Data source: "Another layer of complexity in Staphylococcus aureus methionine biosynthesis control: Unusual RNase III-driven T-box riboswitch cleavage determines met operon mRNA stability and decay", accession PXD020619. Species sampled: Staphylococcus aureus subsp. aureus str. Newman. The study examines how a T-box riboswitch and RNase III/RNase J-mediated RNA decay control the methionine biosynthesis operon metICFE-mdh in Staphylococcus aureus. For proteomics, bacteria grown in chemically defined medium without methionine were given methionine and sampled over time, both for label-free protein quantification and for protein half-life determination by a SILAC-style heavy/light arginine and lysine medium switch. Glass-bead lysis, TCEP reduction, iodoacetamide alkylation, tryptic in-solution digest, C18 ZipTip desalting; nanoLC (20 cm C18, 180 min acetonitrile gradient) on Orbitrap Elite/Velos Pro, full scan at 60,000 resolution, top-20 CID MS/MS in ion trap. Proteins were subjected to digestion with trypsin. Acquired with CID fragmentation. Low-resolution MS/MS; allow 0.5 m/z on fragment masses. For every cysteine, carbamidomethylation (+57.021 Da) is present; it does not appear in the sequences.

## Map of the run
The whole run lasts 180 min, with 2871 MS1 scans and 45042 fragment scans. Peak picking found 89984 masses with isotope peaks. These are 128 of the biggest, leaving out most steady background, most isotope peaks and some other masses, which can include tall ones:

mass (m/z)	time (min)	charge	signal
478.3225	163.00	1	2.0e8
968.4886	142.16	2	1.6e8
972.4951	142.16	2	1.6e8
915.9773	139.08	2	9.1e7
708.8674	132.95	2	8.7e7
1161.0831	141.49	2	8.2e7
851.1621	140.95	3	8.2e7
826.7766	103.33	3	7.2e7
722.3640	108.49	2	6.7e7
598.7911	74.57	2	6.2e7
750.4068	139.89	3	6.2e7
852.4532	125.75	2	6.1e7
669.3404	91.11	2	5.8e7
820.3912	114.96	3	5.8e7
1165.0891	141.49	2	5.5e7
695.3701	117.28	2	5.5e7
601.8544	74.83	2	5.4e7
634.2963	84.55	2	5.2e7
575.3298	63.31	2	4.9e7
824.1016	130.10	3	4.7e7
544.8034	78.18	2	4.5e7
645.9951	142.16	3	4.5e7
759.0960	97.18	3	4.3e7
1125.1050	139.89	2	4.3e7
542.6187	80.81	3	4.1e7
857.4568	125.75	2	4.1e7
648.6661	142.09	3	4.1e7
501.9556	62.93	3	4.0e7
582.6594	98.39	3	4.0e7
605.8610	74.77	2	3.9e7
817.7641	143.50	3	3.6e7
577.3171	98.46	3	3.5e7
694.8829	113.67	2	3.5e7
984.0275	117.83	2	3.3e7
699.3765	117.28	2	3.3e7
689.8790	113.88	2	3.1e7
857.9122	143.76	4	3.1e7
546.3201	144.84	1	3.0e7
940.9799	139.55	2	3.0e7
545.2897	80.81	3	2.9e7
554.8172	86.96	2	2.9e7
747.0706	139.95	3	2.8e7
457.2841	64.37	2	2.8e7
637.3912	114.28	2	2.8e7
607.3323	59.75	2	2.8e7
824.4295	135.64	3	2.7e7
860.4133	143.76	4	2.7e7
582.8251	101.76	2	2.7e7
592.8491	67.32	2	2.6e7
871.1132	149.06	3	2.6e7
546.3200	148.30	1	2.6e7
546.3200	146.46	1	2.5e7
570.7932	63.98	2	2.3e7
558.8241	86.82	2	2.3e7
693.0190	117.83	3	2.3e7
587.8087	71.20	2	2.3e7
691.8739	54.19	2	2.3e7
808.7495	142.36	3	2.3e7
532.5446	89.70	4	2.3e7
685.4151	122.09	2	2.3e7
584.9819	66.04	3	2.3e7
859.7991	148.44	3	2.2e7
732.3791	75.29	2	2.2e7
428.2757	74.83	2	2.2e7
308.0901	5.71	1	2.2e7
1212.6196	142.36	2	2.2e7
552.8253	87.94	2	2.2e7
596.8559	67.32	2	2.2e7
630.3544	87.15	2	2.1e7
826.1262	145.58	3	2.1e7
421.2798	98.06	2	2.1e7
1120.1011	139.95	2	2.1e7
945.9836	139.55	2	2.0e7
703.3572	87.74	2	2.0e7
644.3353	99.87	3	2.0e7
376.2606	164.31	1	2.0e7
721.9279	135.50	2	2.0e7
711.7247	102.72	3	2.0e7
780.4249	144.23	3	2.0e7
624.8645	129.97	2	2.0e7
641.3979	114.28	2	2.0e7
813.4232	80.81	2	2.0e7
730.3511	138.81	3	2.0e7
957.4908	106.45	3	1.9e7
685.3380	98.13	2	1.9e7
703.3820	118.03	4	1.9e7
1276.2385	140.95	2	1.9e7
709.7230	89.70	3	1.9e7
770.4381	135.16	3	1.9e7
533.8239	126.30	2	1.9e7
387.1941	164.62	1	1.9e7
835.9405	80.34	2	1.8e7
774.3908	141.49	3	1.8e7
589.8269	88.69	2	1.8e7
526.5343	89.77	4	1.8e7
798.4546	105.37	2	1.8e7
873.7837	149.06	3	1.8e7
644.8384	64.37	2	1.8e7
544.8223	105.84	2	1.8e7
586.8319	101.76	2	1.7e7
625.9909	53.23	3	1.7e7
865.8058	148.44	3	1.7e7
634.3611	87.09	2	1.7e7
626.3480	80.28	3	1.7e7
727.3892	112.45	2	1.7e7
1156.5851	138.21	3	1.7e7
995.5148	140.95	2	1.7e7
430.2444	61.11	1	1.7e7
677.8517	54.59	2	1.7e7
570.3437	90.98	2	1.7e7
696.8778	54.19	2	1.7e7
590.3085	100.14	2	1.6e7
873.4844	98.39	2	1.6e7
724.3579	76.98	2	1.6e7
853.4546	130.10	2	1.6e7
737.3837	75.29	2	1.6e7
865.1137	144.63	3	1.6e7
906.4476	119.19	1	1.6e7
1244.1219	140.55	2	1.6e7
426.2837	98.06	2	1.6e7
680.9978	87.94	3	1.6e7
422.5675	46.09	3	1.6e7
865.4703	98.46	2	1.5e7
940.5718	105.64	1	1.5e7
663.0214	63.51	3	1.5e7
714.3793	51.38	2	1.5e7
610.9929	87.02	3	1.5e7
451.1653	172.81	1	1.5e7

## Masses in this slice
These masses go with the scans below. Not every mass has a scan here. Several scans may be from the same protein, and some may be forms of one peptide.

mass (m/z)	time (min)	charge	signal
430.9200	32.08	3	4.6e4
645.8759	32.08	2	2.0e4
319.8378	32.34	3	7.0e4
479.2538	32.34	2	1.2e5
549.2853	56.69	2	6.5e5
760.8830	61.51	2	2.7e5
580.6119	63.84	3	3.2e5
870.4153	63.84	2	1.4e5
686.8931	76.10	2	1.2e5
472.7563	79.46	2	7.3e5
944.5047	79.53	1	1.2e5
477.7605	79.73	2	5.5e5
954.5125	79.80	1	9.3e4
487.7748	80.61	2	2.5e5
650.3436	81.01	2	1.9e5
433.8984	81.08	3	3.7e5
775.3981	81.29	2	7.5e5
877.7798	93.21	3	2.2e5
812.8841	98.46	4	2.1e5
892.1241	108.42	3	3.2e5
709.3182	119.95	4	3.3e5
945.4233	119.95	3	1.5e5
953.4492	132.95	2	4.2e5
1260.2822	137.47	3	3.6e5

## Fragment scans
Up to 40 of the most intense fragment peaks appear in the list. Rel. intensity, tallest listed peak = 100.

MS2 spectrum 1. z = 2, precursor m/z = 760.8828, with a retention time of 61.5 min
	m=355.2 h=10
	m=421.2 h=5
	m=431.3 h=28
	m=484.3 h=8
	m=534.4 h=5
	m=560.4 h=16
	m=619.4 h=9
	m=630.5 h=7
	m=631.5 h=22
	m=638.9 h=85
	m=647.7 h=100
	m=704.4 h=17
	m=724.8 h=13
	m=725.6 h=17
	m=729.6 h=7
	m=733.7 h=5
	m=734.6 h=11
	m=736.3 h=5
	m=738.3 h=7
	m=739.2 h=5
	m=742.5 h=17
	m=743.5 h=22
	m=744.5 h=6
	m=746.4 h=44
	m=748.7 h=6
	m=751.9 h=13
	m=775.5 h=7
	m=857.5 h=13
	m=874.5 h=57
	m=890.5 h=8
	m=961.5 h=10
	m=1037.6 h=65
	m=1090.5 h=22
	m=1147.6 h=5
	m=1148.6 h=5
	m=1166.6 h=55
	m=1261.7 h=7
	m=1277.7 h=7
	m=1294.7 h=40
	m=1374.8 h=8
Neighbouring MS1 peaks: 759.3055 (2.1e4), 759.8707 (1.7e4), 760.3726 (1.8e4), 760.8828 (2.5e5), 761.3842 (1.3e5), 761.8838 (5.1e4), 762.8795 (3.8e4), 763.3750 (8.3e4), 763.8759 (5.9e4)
Identified fragments: 431.3 y4 | 560.4 y5 | 631.5 y6 | 746.4 y7 | 874.5 y8 | 1037.6 y9 | 1166.6 y10 | 1294.7 y11 | 647.7 y11^2 | 704.4 y12^2 | 355.2 b3 | 484.3 b4 | 775.5 b6 | 890.5 b7 | 961.5 b8 | 1090.5 b9 | 1147.6 b10 | 1261.7 b11 | 1374.8 b12 | 857.5 y8-17 | 1148.6 y10-18 | 1277.7 y11-17 | 638.9 y11-18^2 | 630.5 b5-17 | 619.4 a5 | 751.9 precursor-18^2
Leading candidate: IIQEYQDAEGNLK, probability 0.99
Protein: Glutamine--fructose-6-phosphate aminotransferase [isomerizing] (glmS, P64227)

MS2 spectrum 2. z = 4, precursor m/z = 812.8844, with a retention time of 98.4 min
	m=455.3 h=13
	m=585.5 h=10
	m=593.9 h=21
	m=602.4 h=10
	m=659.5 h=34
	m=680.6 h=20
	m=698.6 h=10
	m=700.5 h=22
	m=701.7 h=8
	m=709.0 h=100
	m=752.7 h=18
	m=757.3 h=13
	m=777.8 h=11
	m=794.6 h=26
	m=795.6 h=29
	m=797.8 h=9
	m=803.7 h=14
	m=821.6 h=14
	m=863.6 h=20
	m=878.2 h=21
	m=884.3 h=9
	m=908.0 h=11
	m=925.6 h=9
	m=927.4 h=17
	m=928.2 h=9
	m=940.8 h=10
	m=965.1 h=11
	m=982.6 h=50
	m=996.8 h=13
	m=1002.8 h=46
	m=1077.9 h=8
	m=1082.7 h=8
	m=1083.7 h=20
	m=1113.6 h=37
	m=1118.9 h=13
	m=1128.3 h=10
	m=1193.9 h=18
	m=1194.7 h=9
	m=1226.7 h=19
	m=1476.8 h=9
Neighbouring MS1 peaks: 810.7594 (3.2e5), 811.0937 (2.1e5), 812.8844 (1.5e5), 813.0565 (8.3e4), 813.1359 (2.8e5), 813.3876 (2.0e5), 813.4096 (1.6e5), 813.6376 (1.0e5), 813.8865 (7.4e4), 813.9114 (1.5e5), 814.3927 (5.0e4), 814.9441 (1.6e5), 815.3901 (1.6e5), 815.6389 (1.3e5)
Identified fragments: 700.5 y7 | 863.6 y8 | 698.6 y13^2 | 593.9 b10^2 | 659.5 b11^2 | 709.0 b12^2 | 757.3 b13^2 | 821.6 b14^2 | 878.2 b15^2 | 927.4 b16^2 | 680.6 b18^3 | 1077.9 b19^2 | 1128.3 b20^2 | 752.7 b20^3 | 1193.9 b21^2 | 1002.8 b27^3 | 795.6 y15-18^2 | 908.0 y17-18^2 | 965.1 b26^3 or y26-17^3 | 701.7 y7 13C
Leading candidate: HTTQHGYTEMMVPQLVNADTMYGTGQLPK, probability 0.99
Protein: Serine--tRNA ligase (serS, A6QD48)

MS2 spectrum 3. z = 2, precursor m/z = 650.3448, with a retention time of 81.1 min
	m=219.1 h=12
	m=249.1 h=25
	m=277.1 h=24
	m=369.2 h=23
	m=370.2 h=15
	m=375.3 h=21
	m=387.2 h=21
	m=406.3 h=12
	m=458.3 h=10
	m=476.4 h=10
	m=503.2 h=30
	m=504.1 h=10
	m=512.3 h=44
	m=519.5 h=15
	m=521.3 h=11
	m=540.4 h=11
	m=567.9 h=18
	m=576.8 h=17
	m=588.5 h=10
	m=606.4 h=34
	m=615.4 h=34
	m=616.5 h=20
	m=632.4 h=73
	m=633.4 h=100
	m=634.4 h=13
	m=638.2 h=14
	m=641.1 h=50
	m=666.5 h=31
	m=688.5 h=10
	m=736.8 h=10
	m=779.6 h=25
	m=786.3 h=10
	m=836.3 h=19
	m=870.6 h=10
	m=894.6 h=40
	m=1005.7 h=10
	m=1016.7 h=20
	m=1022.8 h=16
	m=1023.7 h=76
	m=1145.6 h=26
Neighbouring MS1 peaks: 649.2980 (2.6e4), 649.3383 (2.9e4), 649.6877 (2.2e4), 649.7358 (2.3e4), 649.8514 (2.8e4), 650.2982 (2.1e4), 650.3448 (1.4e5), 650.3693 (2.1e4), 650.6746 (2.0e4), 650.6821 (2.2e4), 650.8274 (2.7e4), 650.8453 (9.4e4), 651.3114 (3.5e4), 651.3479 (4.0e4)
Identified fragments: 519.5 y4 | 666.5 y5 | 779.6 y6 | 894.6 y7 | 1023.7 y8 | 512.3 y8^2 | 576.8 y9^2 | 277.1 b2 | 406.3 b3 | 521.3 b4 | 1016.7 b8 | 1145.6 b9 | 1005.7 y8-18 | 567.9 y9-18^2 | 503.2 b4-18 | 249.1 a2 | 641.1 precursor-18^2 | 504.1 b4-18 13C
Leading candidate: FEEDLFK[Label:13C(6)15N(2)]VEK[Label:13C(6)15N(2)], probability 0.99
Protein: Serine--tRNA ligase (serS, A6QD48)

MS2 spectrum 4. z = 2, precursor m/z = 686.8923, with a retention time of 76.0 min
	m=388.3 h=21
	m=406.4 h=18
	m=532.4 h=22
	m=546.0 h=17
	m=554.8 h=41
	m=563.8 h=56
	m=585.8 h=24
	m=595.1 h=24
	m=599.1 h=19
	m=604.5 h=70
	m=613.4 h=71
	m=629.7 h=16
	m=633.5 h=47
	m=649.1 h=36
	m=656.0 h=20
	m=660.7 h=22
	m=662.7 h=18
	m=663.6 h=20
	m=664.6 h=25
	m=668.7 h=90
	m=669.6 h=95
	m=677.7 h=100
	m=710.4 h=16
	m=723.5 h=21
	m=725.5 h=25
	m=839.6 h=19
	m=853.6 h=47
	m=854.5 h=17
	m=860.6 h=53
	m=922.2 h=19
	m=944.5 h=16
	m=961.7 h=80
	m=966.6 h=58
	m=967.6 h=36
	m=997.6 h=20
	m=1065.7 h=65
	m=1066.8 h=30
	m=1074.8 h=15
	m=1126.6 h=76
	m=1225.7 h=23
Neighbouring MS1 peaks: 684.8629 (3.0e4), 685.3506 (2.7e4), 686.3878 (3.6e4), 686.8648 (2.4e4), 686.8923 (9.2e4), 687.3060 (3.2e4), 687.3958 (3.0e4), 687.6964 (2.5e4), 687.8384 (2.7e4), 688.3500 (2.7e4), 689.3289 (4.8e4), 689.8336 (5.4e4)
Identified fragments: 532.4 y5 | 633.5 y6 | 860.6 y8 | 961.7 y9 | 1074.8 y10 | 595.1 y11^2 | 944.5 y9-17 | 723.5 b7-17 | 677.7 precursor-18^2
Leading candidate: IANLTNLTSNAIK, probability 0.99
Protein: RES domain-containing protein (QU38_14800, A0AA40MG34)

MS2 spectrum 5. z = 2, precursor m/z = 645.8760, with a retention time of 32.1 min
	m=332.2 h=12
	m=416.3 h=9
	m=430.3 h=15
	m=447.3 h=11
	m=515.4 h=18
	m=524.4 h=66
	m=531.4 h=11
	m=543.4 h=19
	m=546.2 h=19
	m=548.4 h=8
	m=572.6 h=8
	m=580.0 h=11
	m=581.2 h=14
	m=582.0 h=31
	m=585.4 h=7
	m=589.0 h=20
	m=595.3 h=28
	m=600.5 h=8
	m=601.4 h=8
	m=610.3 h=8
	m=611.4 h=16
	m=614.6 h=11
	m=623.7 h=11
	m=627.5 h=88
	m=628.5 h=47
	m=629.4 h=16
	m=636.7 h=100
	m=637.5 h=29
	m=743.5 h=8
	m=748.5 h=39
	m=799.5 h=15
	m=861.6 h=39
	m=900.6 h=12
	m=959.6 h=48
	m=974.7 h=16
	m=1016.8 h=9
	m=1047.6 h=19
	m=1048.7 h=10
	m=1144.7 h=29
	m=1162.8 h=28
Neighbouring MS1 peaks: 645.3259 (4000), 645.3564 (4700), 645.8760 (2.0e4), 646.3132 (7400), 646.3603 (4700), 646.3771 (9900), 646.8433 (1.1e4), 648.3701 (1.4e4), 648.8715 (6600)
Identified fragments: 332.2 y3 | 447.3 y4 | 548.4 y5 | 748.5 y7 | 861.6 y8 | 974.7 y9 | 1162.8 y11 | 582.0 y11^2 | 543.4 b5 | 743.5 b7 | 959.6 b9 | 1016.8 b10 | 1144.7 b11 | 531.4 y5-17 | 515.4 a5 | 430.3 b4 or y4-17 | 636.7 precursor-18^2
Leading candidate: KGMLLVTTDGKK, probability 0.99
Protein: Uncharacterized protein (NWMN_0585, A0A0H3KET4)

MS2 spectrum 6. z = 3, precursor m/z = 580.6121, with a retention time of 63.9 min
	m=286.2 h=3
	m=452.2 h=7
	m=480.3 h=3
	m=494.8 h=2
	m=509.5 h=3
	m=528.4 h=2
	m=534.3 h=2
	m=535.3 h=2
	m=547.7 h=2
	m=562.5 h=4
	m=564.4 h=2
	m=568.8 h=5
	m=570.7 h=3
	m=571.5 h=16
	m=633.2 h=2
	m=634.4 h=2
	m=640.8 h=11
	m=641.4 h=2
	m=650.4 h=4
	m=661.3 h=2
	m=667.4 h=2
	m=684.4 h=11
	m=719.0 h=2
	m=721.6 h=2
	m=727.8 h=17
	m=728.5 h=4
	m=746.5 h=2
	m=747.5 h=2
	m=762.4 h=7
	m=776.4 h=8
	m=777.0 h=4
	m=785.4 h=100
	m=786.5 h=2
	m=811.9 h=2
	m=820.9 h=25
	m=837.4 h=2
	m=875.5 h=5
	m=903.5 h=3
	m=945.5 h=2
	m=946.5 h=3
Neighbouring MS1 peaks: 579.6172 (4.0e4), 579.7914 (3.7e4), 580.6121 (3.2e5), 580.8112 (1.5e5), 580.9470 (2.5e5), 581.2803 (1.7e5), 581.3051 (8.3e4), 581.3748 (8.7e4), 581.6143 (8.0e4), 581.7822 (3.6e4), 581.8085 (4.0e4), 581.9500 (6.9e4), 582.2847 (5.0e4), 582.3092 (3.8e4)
Identified fragments: 480.3 y4 | 650.4 y6 | 903.5 y9 | 452.2 y9^2 | 640.8 y12^2 | 684.4 y13^2 | 785.4 y15^2 | 820.9 y16^2 | 837.4 b8 | 776.4 y15-18^2 | 811.9 y16-18^2 | 727.8 b15^2 or y14^2
Leading candidate: VADSSDFDGPVGIGHTR[Label:13C(6)15N(4)], probability 0.99
Protein: Glutamine--fructose-6-phosphate aminotransferase [isomerizing] (glmS, P64227)

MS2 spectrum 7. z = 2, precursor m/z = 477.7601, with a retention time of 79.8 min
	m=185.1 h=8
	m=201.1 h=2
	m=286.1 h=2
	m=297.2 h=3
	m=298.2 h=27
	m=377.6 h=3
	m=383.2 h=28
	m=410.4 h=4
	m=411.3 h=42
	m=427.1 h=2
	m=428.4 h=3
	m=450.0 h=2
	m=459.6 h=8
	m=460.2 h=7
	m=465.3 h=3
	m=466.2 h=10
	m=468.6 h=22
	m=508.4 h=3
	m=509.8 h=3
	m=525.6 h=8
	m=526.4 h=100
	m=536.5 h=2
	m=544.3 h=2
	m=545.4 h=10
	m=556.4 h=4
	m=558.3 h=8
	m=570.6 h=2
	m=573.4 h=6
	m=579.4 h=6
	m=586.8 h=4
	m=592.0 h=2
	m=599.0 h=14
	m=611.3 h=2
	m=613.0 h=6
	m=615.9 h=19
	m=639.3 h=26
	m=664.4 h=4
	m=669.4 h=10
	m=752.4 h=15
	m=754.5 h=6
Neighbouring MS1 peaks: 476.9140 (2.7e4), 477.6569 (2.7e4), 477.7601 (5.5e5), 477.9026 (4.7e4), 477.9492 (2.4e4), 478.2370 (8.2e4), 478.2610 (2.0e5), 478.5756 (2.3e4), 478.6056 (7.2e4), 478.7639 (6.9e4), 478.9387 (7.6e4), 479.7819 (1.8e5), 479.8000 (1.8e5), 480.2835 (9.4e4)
Identified fragments: 185.1 y1 | 298.2 y2 | 411.3 y3 | 526.4 y4 | 754.5 y6 | 201.1 b2 | 544.3 b5 | 508.4 y4-18 | 752.4 b7-18 | 639.3 y5 or b6-18 | 468.6 precursor-18^2
Leading candidate: EADIDLLR[Label:13C(6)15N(4)], probability 0.99
Protein: Glutamine--fructose-6-phosphate aminotransferase [isomerizing] (glmS, P64227)

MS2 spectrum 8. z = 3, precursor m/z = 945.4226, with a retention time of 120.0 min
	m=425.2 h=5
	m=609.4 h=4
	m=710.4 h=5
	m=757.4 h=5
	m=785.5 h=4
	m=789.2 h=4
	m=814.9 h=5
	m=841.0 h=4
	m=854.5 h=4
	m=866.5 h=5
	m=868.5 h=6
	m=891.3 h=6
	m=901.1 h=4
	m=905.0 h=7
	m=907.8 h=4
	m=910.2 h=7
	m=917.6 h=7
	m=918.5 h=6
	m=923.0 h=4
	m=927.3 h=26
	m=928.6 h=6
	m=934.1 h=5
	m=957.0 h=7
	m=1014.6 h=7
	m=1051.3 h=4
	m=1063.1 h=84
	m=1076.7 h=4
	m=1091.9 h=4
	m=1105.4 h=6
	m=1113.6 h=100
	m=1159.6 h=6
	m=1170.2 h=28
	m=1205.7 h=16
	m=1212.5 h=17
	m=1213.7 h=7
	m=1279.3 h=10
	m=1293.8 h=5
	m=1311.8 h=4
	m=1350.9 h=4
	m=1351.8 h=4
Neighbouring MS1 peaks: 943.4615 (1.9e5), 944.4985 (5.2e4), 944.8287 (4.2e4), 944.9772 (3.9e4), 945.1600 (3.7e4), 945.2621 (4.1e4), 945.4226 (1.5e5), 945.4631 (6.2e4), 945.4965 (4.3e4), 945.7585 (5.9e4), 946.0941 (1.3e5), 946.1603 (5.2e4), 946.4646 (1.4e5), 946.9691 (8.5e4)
Identified fragments: 757.4 y6 | 957.0 y15^2 | 1014.6 y16^2 | 1063.1 y17^2 | 1113.6 y18^2 | 1170.2 y19^2 | 1205.7 y20^2 | 1279.3 y21^2 | 425.2 b3 | 710.4 b6
Leading candidate: YNFAITPDWNDYDTFVDMKEHGR, probability 0.90
Protein: Probable quinol oxidase subunit 1 (qoxB, Q99V37)

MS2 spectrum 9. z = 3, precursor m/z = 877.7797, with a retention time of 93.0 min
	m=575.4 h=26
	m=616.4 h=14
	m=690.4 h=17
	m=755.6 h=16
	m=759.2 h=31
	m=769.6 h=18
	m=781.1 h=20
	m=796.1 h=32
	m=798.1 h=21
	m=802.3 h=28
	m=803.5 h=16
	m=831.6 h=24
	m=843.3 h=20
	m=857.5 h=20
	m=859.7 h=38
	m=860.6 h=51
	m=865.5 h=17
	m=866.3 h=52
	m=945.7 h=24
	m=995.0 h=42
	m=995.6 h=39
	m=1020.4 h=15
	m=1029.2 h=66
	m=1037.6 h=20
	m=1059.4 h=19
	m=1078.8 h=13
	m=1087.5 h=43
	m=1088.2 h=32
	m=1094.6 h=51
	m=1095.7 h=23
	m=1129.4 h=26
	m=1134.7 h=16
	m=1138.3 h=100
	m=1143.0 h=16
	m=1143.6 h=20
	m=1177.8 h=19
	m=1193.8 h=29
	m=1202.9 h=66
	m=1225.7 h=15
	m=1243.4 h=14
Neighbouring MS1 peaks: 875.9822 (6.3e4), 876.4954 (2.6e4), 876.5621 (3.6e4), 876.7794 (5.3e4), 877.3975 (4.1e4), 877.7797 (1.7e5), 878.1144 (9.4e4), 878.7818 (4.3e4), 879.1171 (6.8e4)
Identified fragments: 575.4 y5 | 690.4 y6 | 1037.6 y9 | 1094.6 y10 | 616.4 y11^2 | 781.1 y14^2 | 831.6 y15^2 | 945.7 y17^2 | 995.0 y18^2 | 1059.4 y19^2 | 1087.5 y20^2 | 1138.3 y21^2 | 759.2 y21^3 | 1202.9 y22^2 | 802.3 y22^3 | 769.6 b14^2 | 798.1 b15^2 | 1029.2 b19^2 | 1143.0 b21^2 | 1243.4 b23^2 | 1078.8 y20-18^2 | 1193.8 y22-18^2 | 1177.8 b22-18^2 | 857.5 b8 or y8-17 | 1095.7 y10 13C
Leading candidate: NLETGKVDITSQNHGYAIDIDSLK, probability 0.99
Protein: Carbamoyl phosphate synthase small chain (carA, P63729)

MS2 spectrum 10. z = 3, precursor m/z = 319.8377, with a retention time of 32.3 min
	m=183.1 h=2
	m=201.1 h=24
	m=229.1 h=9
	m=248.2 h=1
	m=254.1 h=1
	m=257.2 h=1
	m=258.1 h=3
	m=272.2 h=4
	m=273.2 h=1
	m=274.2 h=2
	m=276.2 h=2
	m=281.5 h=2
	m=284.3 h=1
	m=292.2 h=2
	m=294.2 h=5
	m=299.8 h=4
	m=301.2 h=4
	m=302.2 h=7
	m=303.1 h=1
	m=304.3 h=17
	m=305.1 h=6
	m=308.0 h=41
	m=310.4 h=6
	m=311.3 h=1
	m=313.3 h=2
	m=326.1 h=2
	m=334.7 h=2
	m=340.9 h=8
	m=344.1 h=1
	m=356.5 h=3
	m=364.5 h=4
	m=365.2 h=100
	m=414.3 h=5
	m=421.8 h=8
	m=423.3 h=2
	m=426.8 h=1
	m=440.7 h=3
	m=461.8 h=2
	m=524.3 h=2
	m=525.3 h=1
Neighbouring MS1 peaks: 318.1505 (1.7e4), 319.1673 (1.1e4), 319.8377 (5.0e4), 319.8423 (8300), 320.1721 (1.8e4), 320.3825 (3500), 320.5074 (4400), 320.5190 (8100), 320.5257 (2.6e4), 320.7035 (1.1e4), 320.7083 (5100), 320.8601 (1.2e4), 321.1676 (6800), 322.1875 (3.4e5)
Identified fragments: 272.2 y2 | 258.1 y4^2 | 308.0 y5^2 | 365.2 y6^2 | 421.8 y7^2 | 229.1 b2 | 201.1 a2
Leading candidate: DLDVDKPR, probability 0.99
Protein: Glutamine--fructose-6-phosphate aminotransferase [isomerizing] (glmS, P64227)

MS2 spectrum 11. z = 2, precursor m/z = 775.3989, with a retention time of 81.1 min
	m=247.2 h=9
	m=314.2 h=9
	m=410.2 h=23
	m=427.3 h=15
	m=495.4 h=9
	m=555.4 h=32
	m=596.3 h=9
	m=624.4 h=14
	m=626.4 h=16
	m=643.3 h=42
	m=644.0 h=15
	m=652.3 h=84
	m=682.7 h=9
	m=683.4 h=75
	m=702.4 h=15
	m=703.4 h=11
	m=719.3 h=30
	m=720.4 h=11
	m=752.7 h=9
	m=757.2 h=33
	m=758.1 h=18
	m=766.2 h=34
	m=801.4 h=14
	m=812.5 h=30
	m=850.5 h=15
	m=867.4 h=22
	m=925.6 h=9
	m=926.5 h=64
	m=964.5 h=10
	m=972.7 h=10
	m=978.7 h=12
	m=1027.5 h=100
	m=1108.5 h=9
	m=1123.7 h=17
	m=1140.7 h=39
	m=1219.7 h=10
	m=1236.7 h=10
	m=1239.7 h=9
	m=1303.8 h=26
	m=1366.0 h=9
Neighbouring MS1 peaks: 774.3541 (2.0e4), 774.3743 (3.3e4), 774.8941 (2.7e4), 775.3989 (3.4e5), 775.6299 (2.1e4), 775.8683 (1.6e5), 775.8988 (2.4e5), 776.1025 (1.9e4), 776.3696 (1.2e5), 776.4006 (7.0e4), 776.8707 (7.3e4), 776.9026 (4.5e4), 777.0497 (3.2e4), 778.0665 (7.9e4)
Identified fragments: 314.2 y2 | 427.3 y3 | 555.4 y4 | 626.4 y5 | 683.4 y6 | 812.5 y7 | 926.5 y8 | 1027.5 y9 | 1140.7 y10 | 1303.8 y11 | 652.3 y11^2 | 247.2 b2 | 410.2 b3 | 624.4 b5 | 867.4 b7 | 1123.7 b10 | 1236.7 b11 | 643.3 y11-18^2 | 850.5 b7-17 | 1219.7 b11-17 | 495.4 a4 | 596.3 a5 | 766.2 precursor-18^2
Leading candidate: FVYLTNEGAQLER[Label:13C(6)15N(4)], probability 0.99
Protein: Serine--tRNA ligase (serS, A6QD48)

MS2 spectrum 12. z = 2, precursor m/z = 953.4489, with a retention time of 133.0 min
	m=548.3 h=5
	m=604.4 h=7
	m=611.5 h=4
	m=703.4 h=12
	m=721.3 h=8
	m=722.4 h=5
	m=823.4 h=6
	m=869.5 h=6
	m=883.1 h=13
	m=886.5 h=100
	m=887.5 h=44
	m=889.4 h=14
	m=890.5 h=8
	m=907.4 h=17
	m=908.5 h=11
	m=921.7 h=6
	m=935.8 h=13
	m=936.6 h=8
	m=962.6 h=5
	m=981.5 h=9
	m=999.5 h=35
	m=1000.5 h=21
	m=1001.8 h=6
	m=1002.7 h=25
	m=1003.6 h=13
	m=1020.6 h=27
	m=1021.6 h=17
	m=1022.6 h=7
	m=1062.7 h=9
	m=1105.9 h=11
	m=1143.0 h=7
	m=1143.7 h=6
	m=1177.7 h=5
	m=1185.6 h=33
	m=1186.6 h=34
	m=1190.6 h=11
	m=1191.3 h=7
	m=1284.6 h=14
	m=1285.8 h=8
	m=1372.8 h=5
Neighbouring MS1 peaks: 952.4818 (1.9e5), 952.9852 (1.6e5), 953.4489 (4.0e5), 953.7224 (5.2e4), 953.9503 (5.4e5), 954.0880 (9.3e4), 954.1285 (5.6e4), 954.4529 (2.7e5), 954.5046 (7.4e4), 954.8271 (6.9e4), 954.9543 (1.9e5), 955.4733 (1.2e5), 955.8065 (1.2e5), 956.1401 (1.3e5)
Identified fragments: 886.5 y7 | 999.5 y8 | 1185.6 y9 | 1284.6 y10 | 721.3 b6 | 907.4 b7 | 1020.6 b8 | 869.5 y7-17 | 981.5 y8-18 | 604.4 b5-18 | 703.4 b6-18 | 889.4 b7-18 | 1186.6 b10-18 | 722.4 b6 13C | 887.5 y7 13C | 890.5 b7-18 13C | 908.5 b7 13C | 1000.5 y8 13C | 1021.6 b8 13C | 1285.8 y10 13C
Leading candidate: TYDLEVWLPSYNDYK, probability 0.45; or TYDIEVWLPSYNDYK, probability 0.45
Protein: Serine--tRNA ligase (serS, A6QD48)

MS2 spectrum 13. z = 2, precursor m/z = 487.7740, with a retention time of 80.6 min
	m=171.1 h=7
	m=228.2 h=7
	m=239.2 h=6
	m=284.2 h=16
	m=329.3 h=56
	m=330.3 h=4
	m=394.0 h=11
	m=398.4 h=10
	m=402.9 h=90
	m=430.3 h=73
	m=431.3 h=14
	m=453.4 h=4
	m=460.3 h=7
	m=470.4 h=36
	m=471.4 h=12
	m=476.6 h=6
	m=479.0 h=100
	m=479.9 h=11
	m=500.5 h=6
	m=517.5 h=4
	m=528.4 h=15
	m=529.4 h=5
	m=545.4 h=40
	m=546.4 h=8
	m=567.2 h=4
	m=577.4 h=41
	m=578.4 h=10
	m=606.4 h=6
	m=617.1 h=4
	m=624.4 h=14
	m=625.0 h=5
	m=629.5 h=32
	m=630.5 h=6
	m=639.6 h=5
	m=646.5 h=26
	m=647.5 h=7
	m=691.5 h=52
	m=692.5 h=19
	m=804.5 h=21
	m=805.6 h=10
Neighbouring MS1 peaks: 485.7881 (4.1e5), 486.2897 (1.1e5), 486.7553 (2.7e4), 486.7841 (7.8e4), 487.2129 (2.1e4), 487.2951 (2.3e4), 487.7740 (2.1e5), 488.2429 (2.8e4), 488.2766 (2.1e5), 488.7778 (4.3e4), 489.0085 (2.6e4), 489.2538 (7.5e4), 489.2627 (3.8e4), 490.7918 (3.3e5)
Identified fragments: 329.3 y3 | 430.3 y4 | 577.4 y5 | 691.5 y6 | 804.5 y7 | 402.9 y7^2 | 171.1 b2 | 284.2 b3 | 398.4 b4 | 545.4 b5 | 646.5 b6 | 394.0 y7-18^2 | 528.4 b5-17 | 517.5 a5 | 479.0 precursor-18^2 | 431.3 y4 13C | 529.4 b5-17 13C | 546.4 b5 13C | 578.4 y5 13C | 647.5 b6 13C | 692.5 y6 13C | 805.6 y7 13C
Leading candidate: GILNFTPGR, probability 0.99
Protein: Redox-sensing transcriptional repressor Rex (rex, A6QIP3)

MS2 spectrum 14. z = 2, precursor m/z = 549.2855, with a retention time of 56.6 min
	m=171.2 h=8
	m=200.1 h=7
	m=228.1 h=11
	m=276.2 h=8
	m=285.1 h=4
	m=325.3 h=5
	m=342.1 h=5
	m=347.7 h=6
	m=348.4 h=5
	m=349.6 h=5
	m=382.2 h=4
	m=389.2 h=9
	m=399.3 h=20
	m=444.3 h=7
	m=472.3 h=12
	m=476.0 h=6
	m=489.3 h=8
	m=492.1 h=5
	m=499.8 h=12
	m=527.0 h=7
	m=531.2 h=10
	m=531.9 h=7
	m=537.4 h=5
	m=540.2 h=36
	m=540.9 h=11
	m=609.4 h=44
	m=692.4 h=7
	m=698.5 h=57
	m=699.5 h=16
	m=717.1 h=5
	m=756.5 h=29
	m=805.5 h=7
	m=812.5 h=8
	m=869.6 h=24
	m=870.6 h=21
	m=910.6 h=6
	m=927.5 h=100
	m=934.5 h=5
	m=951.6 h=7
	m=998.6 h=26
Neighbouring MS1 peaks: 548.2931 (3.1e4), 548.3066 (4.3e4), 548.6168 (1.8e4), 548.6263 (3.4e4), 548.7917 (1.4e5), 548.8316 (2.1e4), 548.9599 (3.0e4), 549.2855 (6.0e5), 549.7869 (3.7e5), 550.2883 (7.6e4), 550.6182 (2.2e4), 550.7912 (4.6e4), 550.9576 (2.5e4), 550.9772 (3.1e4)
Identified fragments: 276.2 y2 | 389.2 y3 | 609.4 y5 | 756.5 y6 | 927.5 y8 | 998.6 y9 | 499.8 y9^2 | 171.2 b2 | 228.1 b3 | 342.1 b4 | 489.3 b5 | 951.6 b9 | 910.6 y8-17 | 325.3 b4-17 | 472.3 b5-17 | 692.4 b7-17 | 805.5 b8-17 | 934.5 b9-17 | 200.1 a3 | 540.2 precursor-18^2
Leading candidate: VAGNFGYIEK, probability 0.99
Protein: Uncharacterized protein (NWMN_0585, A0A0H3KET4)

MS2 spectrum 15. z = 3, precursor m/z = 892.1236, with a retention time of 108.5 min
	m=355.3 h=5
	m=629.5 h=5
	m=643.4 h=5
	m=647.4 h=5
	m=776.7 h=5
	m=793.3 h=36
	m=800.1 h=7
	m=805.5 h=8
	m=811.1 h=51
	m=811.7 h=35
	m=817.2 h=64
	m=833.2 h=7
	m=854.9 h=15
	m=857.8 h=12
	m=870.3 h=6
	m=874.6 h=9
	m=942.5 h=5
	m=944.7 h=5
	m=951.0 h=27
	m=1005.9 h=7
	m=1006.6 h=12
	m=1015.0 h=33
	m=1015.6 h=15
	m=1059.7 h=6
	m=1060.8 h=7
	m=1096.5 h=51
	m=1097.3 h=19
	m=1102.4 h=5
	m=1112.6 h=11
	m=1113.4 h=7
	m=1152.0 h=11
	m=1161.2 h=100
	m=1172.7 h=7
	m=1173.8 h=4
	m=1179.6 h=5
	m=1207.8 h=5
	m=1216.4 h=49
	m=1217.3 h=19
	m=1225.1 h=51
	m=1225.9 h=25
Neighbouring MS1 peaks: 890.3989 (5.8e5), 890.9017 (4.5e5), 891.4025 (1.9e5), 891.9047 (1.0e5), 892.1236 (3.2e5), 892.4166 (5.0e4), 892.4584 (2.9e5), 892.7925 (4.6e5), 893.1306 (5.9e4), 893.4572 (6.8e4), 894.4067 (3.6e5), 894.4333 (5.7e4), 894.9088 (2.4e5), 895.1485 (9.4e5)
Identified fragments: 944.7 y8 | 1059.7 y9 | 1172.7 y10 | 793.3 y14^2 | 857.8 y15^2 | 1015.0 y18^2 | 1096.5 y19^2 | 817.2 y21^3 | 854.9 y22^3 | 355.3 b3 | 647.4 b5 | 629.5 b5-18 | 1152.0 y20-17^2 or y20-18^2 | 1173.8 y10 13C
Leading candidate: IIQEYQDAEGNLKIDQDIINDVK, probability 0.90
Protein: Glutamine--fructose-6-phosphate aminotransferase [isomerizing] (glmS, P64227)

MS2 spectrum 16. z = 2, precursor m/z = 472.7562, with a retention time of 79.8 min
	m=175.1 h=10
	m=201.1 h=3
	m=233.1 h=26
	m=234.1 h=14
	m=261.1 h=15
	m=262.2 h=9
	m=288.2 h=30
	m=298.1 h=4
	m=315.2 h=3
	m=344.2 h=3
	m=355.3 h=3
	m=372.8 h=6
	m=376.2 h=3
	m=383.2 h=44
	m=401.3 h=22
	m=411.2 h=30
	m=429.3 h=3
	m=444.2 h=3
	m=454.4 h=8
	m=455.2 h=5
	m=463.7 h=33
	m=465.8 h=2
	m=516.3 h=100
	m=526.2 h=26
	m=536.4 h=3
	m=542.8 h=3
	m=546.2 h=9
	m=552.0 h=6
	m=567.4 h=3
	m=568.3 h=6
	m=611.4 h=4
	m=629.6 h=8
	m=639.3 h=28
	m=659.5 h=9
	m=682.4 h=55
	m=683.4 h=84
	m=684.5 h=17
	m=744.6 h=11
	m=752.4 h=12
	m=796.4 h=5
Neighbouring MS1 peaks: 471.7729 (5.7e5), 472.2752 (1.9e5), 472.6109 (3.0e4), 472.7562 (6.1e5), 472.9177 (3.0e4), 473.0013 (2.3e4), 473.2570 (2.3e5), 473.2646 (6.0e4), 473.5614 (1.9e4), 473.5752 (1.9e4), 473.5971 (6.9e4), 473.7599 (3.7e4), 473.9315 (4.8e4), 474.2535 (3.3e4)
Relative to scan 7, the neutral mass is about 10.01 Da lighter. Shared peaks include that scan's b2. Moved by the same mass: that scan's y1 to 175.1, y2 to 288.2, y3 to 401.3, y4 to 516.3, y6 to 744.6.
Identified fragments: 175.1 y1 | 288.2 y2 | 401.3 y3 | 516.3 y4 | 629.6 y5 | 315.2 y5^2 | 744.6 y6 | 372.8 y6^2 | 201.1 b2 | 429.3 b4 | 611.4 y5-18 | 298.1 b3-18 | 411.2 b4-18 | 526.2 b5-18 | 639.3 b6-18 | 752.4 b7-18 | 463.7 precursor-18^2
Leading candidate: EADIDLLR, probability 0.99
Protein: Glutamine--fructose-6-phosphate aminotransferase [isomerizing] (glmS, P64227)

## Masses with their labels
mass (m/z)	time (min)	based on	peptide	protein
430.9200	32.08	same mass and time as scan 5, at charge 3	KGMLLVTTDGKK	Uncharacterized protein (A0A0H3KET4)
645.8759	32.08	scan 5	KGMLLVTTDGKK	Uncharacterized protein (A0A0H3KET4)
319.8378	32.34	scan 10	DLDVDKPR	glmS
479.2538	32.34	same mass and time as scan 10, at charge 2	DLDVDKPR	glmS
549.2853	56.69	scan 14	VAGNFGYIEK	Uncharacterized protein (A0A0H3KET4)
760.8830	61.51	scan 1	IIQEYQDAEGNLK	glmS
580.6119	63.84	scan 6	VADSSDFDGPVGIGHTR[Label:13C(6)15N(4)]	glmS
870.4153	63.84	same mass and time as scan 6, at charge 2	VADSSDFDGPVGIGHTR[Label:13C(6)15N(4)]	glmS
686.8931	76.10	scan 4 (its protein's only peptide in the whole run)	IANLTNLTSNAIK	RES domain-containing protein (A0AA40MG34) (rests on one peptide)
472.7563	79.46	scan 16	EADIDLLR	glmS
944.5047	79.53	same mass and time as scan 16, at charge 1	EADIDLLR	glmS
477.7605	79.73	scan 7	EADIDLLR[Label:13C(6)15N(4)]	glmS
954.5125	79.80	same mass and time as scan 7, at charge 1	EADIDLLR[Label:13C(6)15N(4)]	glmS
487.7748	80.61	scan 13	GILNFTPGR	rex
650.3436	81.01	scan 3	FEEDLFK[Label:13C(6)15N(2)]VEK[Label:13C(6)15N(2)]	serS
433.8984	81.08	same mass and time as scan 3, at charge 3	FEEDLFK[Label:13C(6)15N(2)]VEK[Label:13C(6)15N(2)]	serS
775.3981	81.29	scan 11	FVYLTNEGAQLER[Label:13C(6)15N(4)]	serS
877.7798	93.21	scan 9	NLETGKVDITSQNHGYAIDIDSLK	carA
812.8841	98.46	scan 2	HTTQHGYTEMMVPQLVNADTMYGTGQLPK	serS
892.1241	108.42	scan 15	IIQEYQDAEGNLKIDQDIINDVK	glmS
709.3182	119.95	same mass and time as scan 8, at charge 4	YNFAITPDWNDYDTFVDMKEHGR	qoxB
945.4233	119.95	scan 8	YNFAITPDWNDYDTFVDMKEHGR	qoxB
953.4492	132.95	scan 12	TYDLEVWLPSYNDYK (I or L uncertain)	serS
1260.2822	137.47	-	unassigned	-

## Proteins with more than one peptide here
- Scans 1, 6, 7, 10, 15 and 16: 5 peptides of Glutamine--fructose-6-phosphate aminotransferase [isomerizing] (glmS, P64227). These scans cover residues 57-73, 267-289, 424-431 and 585-592 of its 601 residues.
- Scans 2, 3, 11 and 12: 4 peptides of Serine--tRNA ligase (serS, A6QD48). These scans cover residues 163-175, 185-223 and 334-348 of its 428 residues.
- Scans 5 and 14: 2 peptides of Uncharacterized protein (NWMN_0585, A0A0H3KET4). These scans cover residues 84-95 and 134-143 of its 168 residues.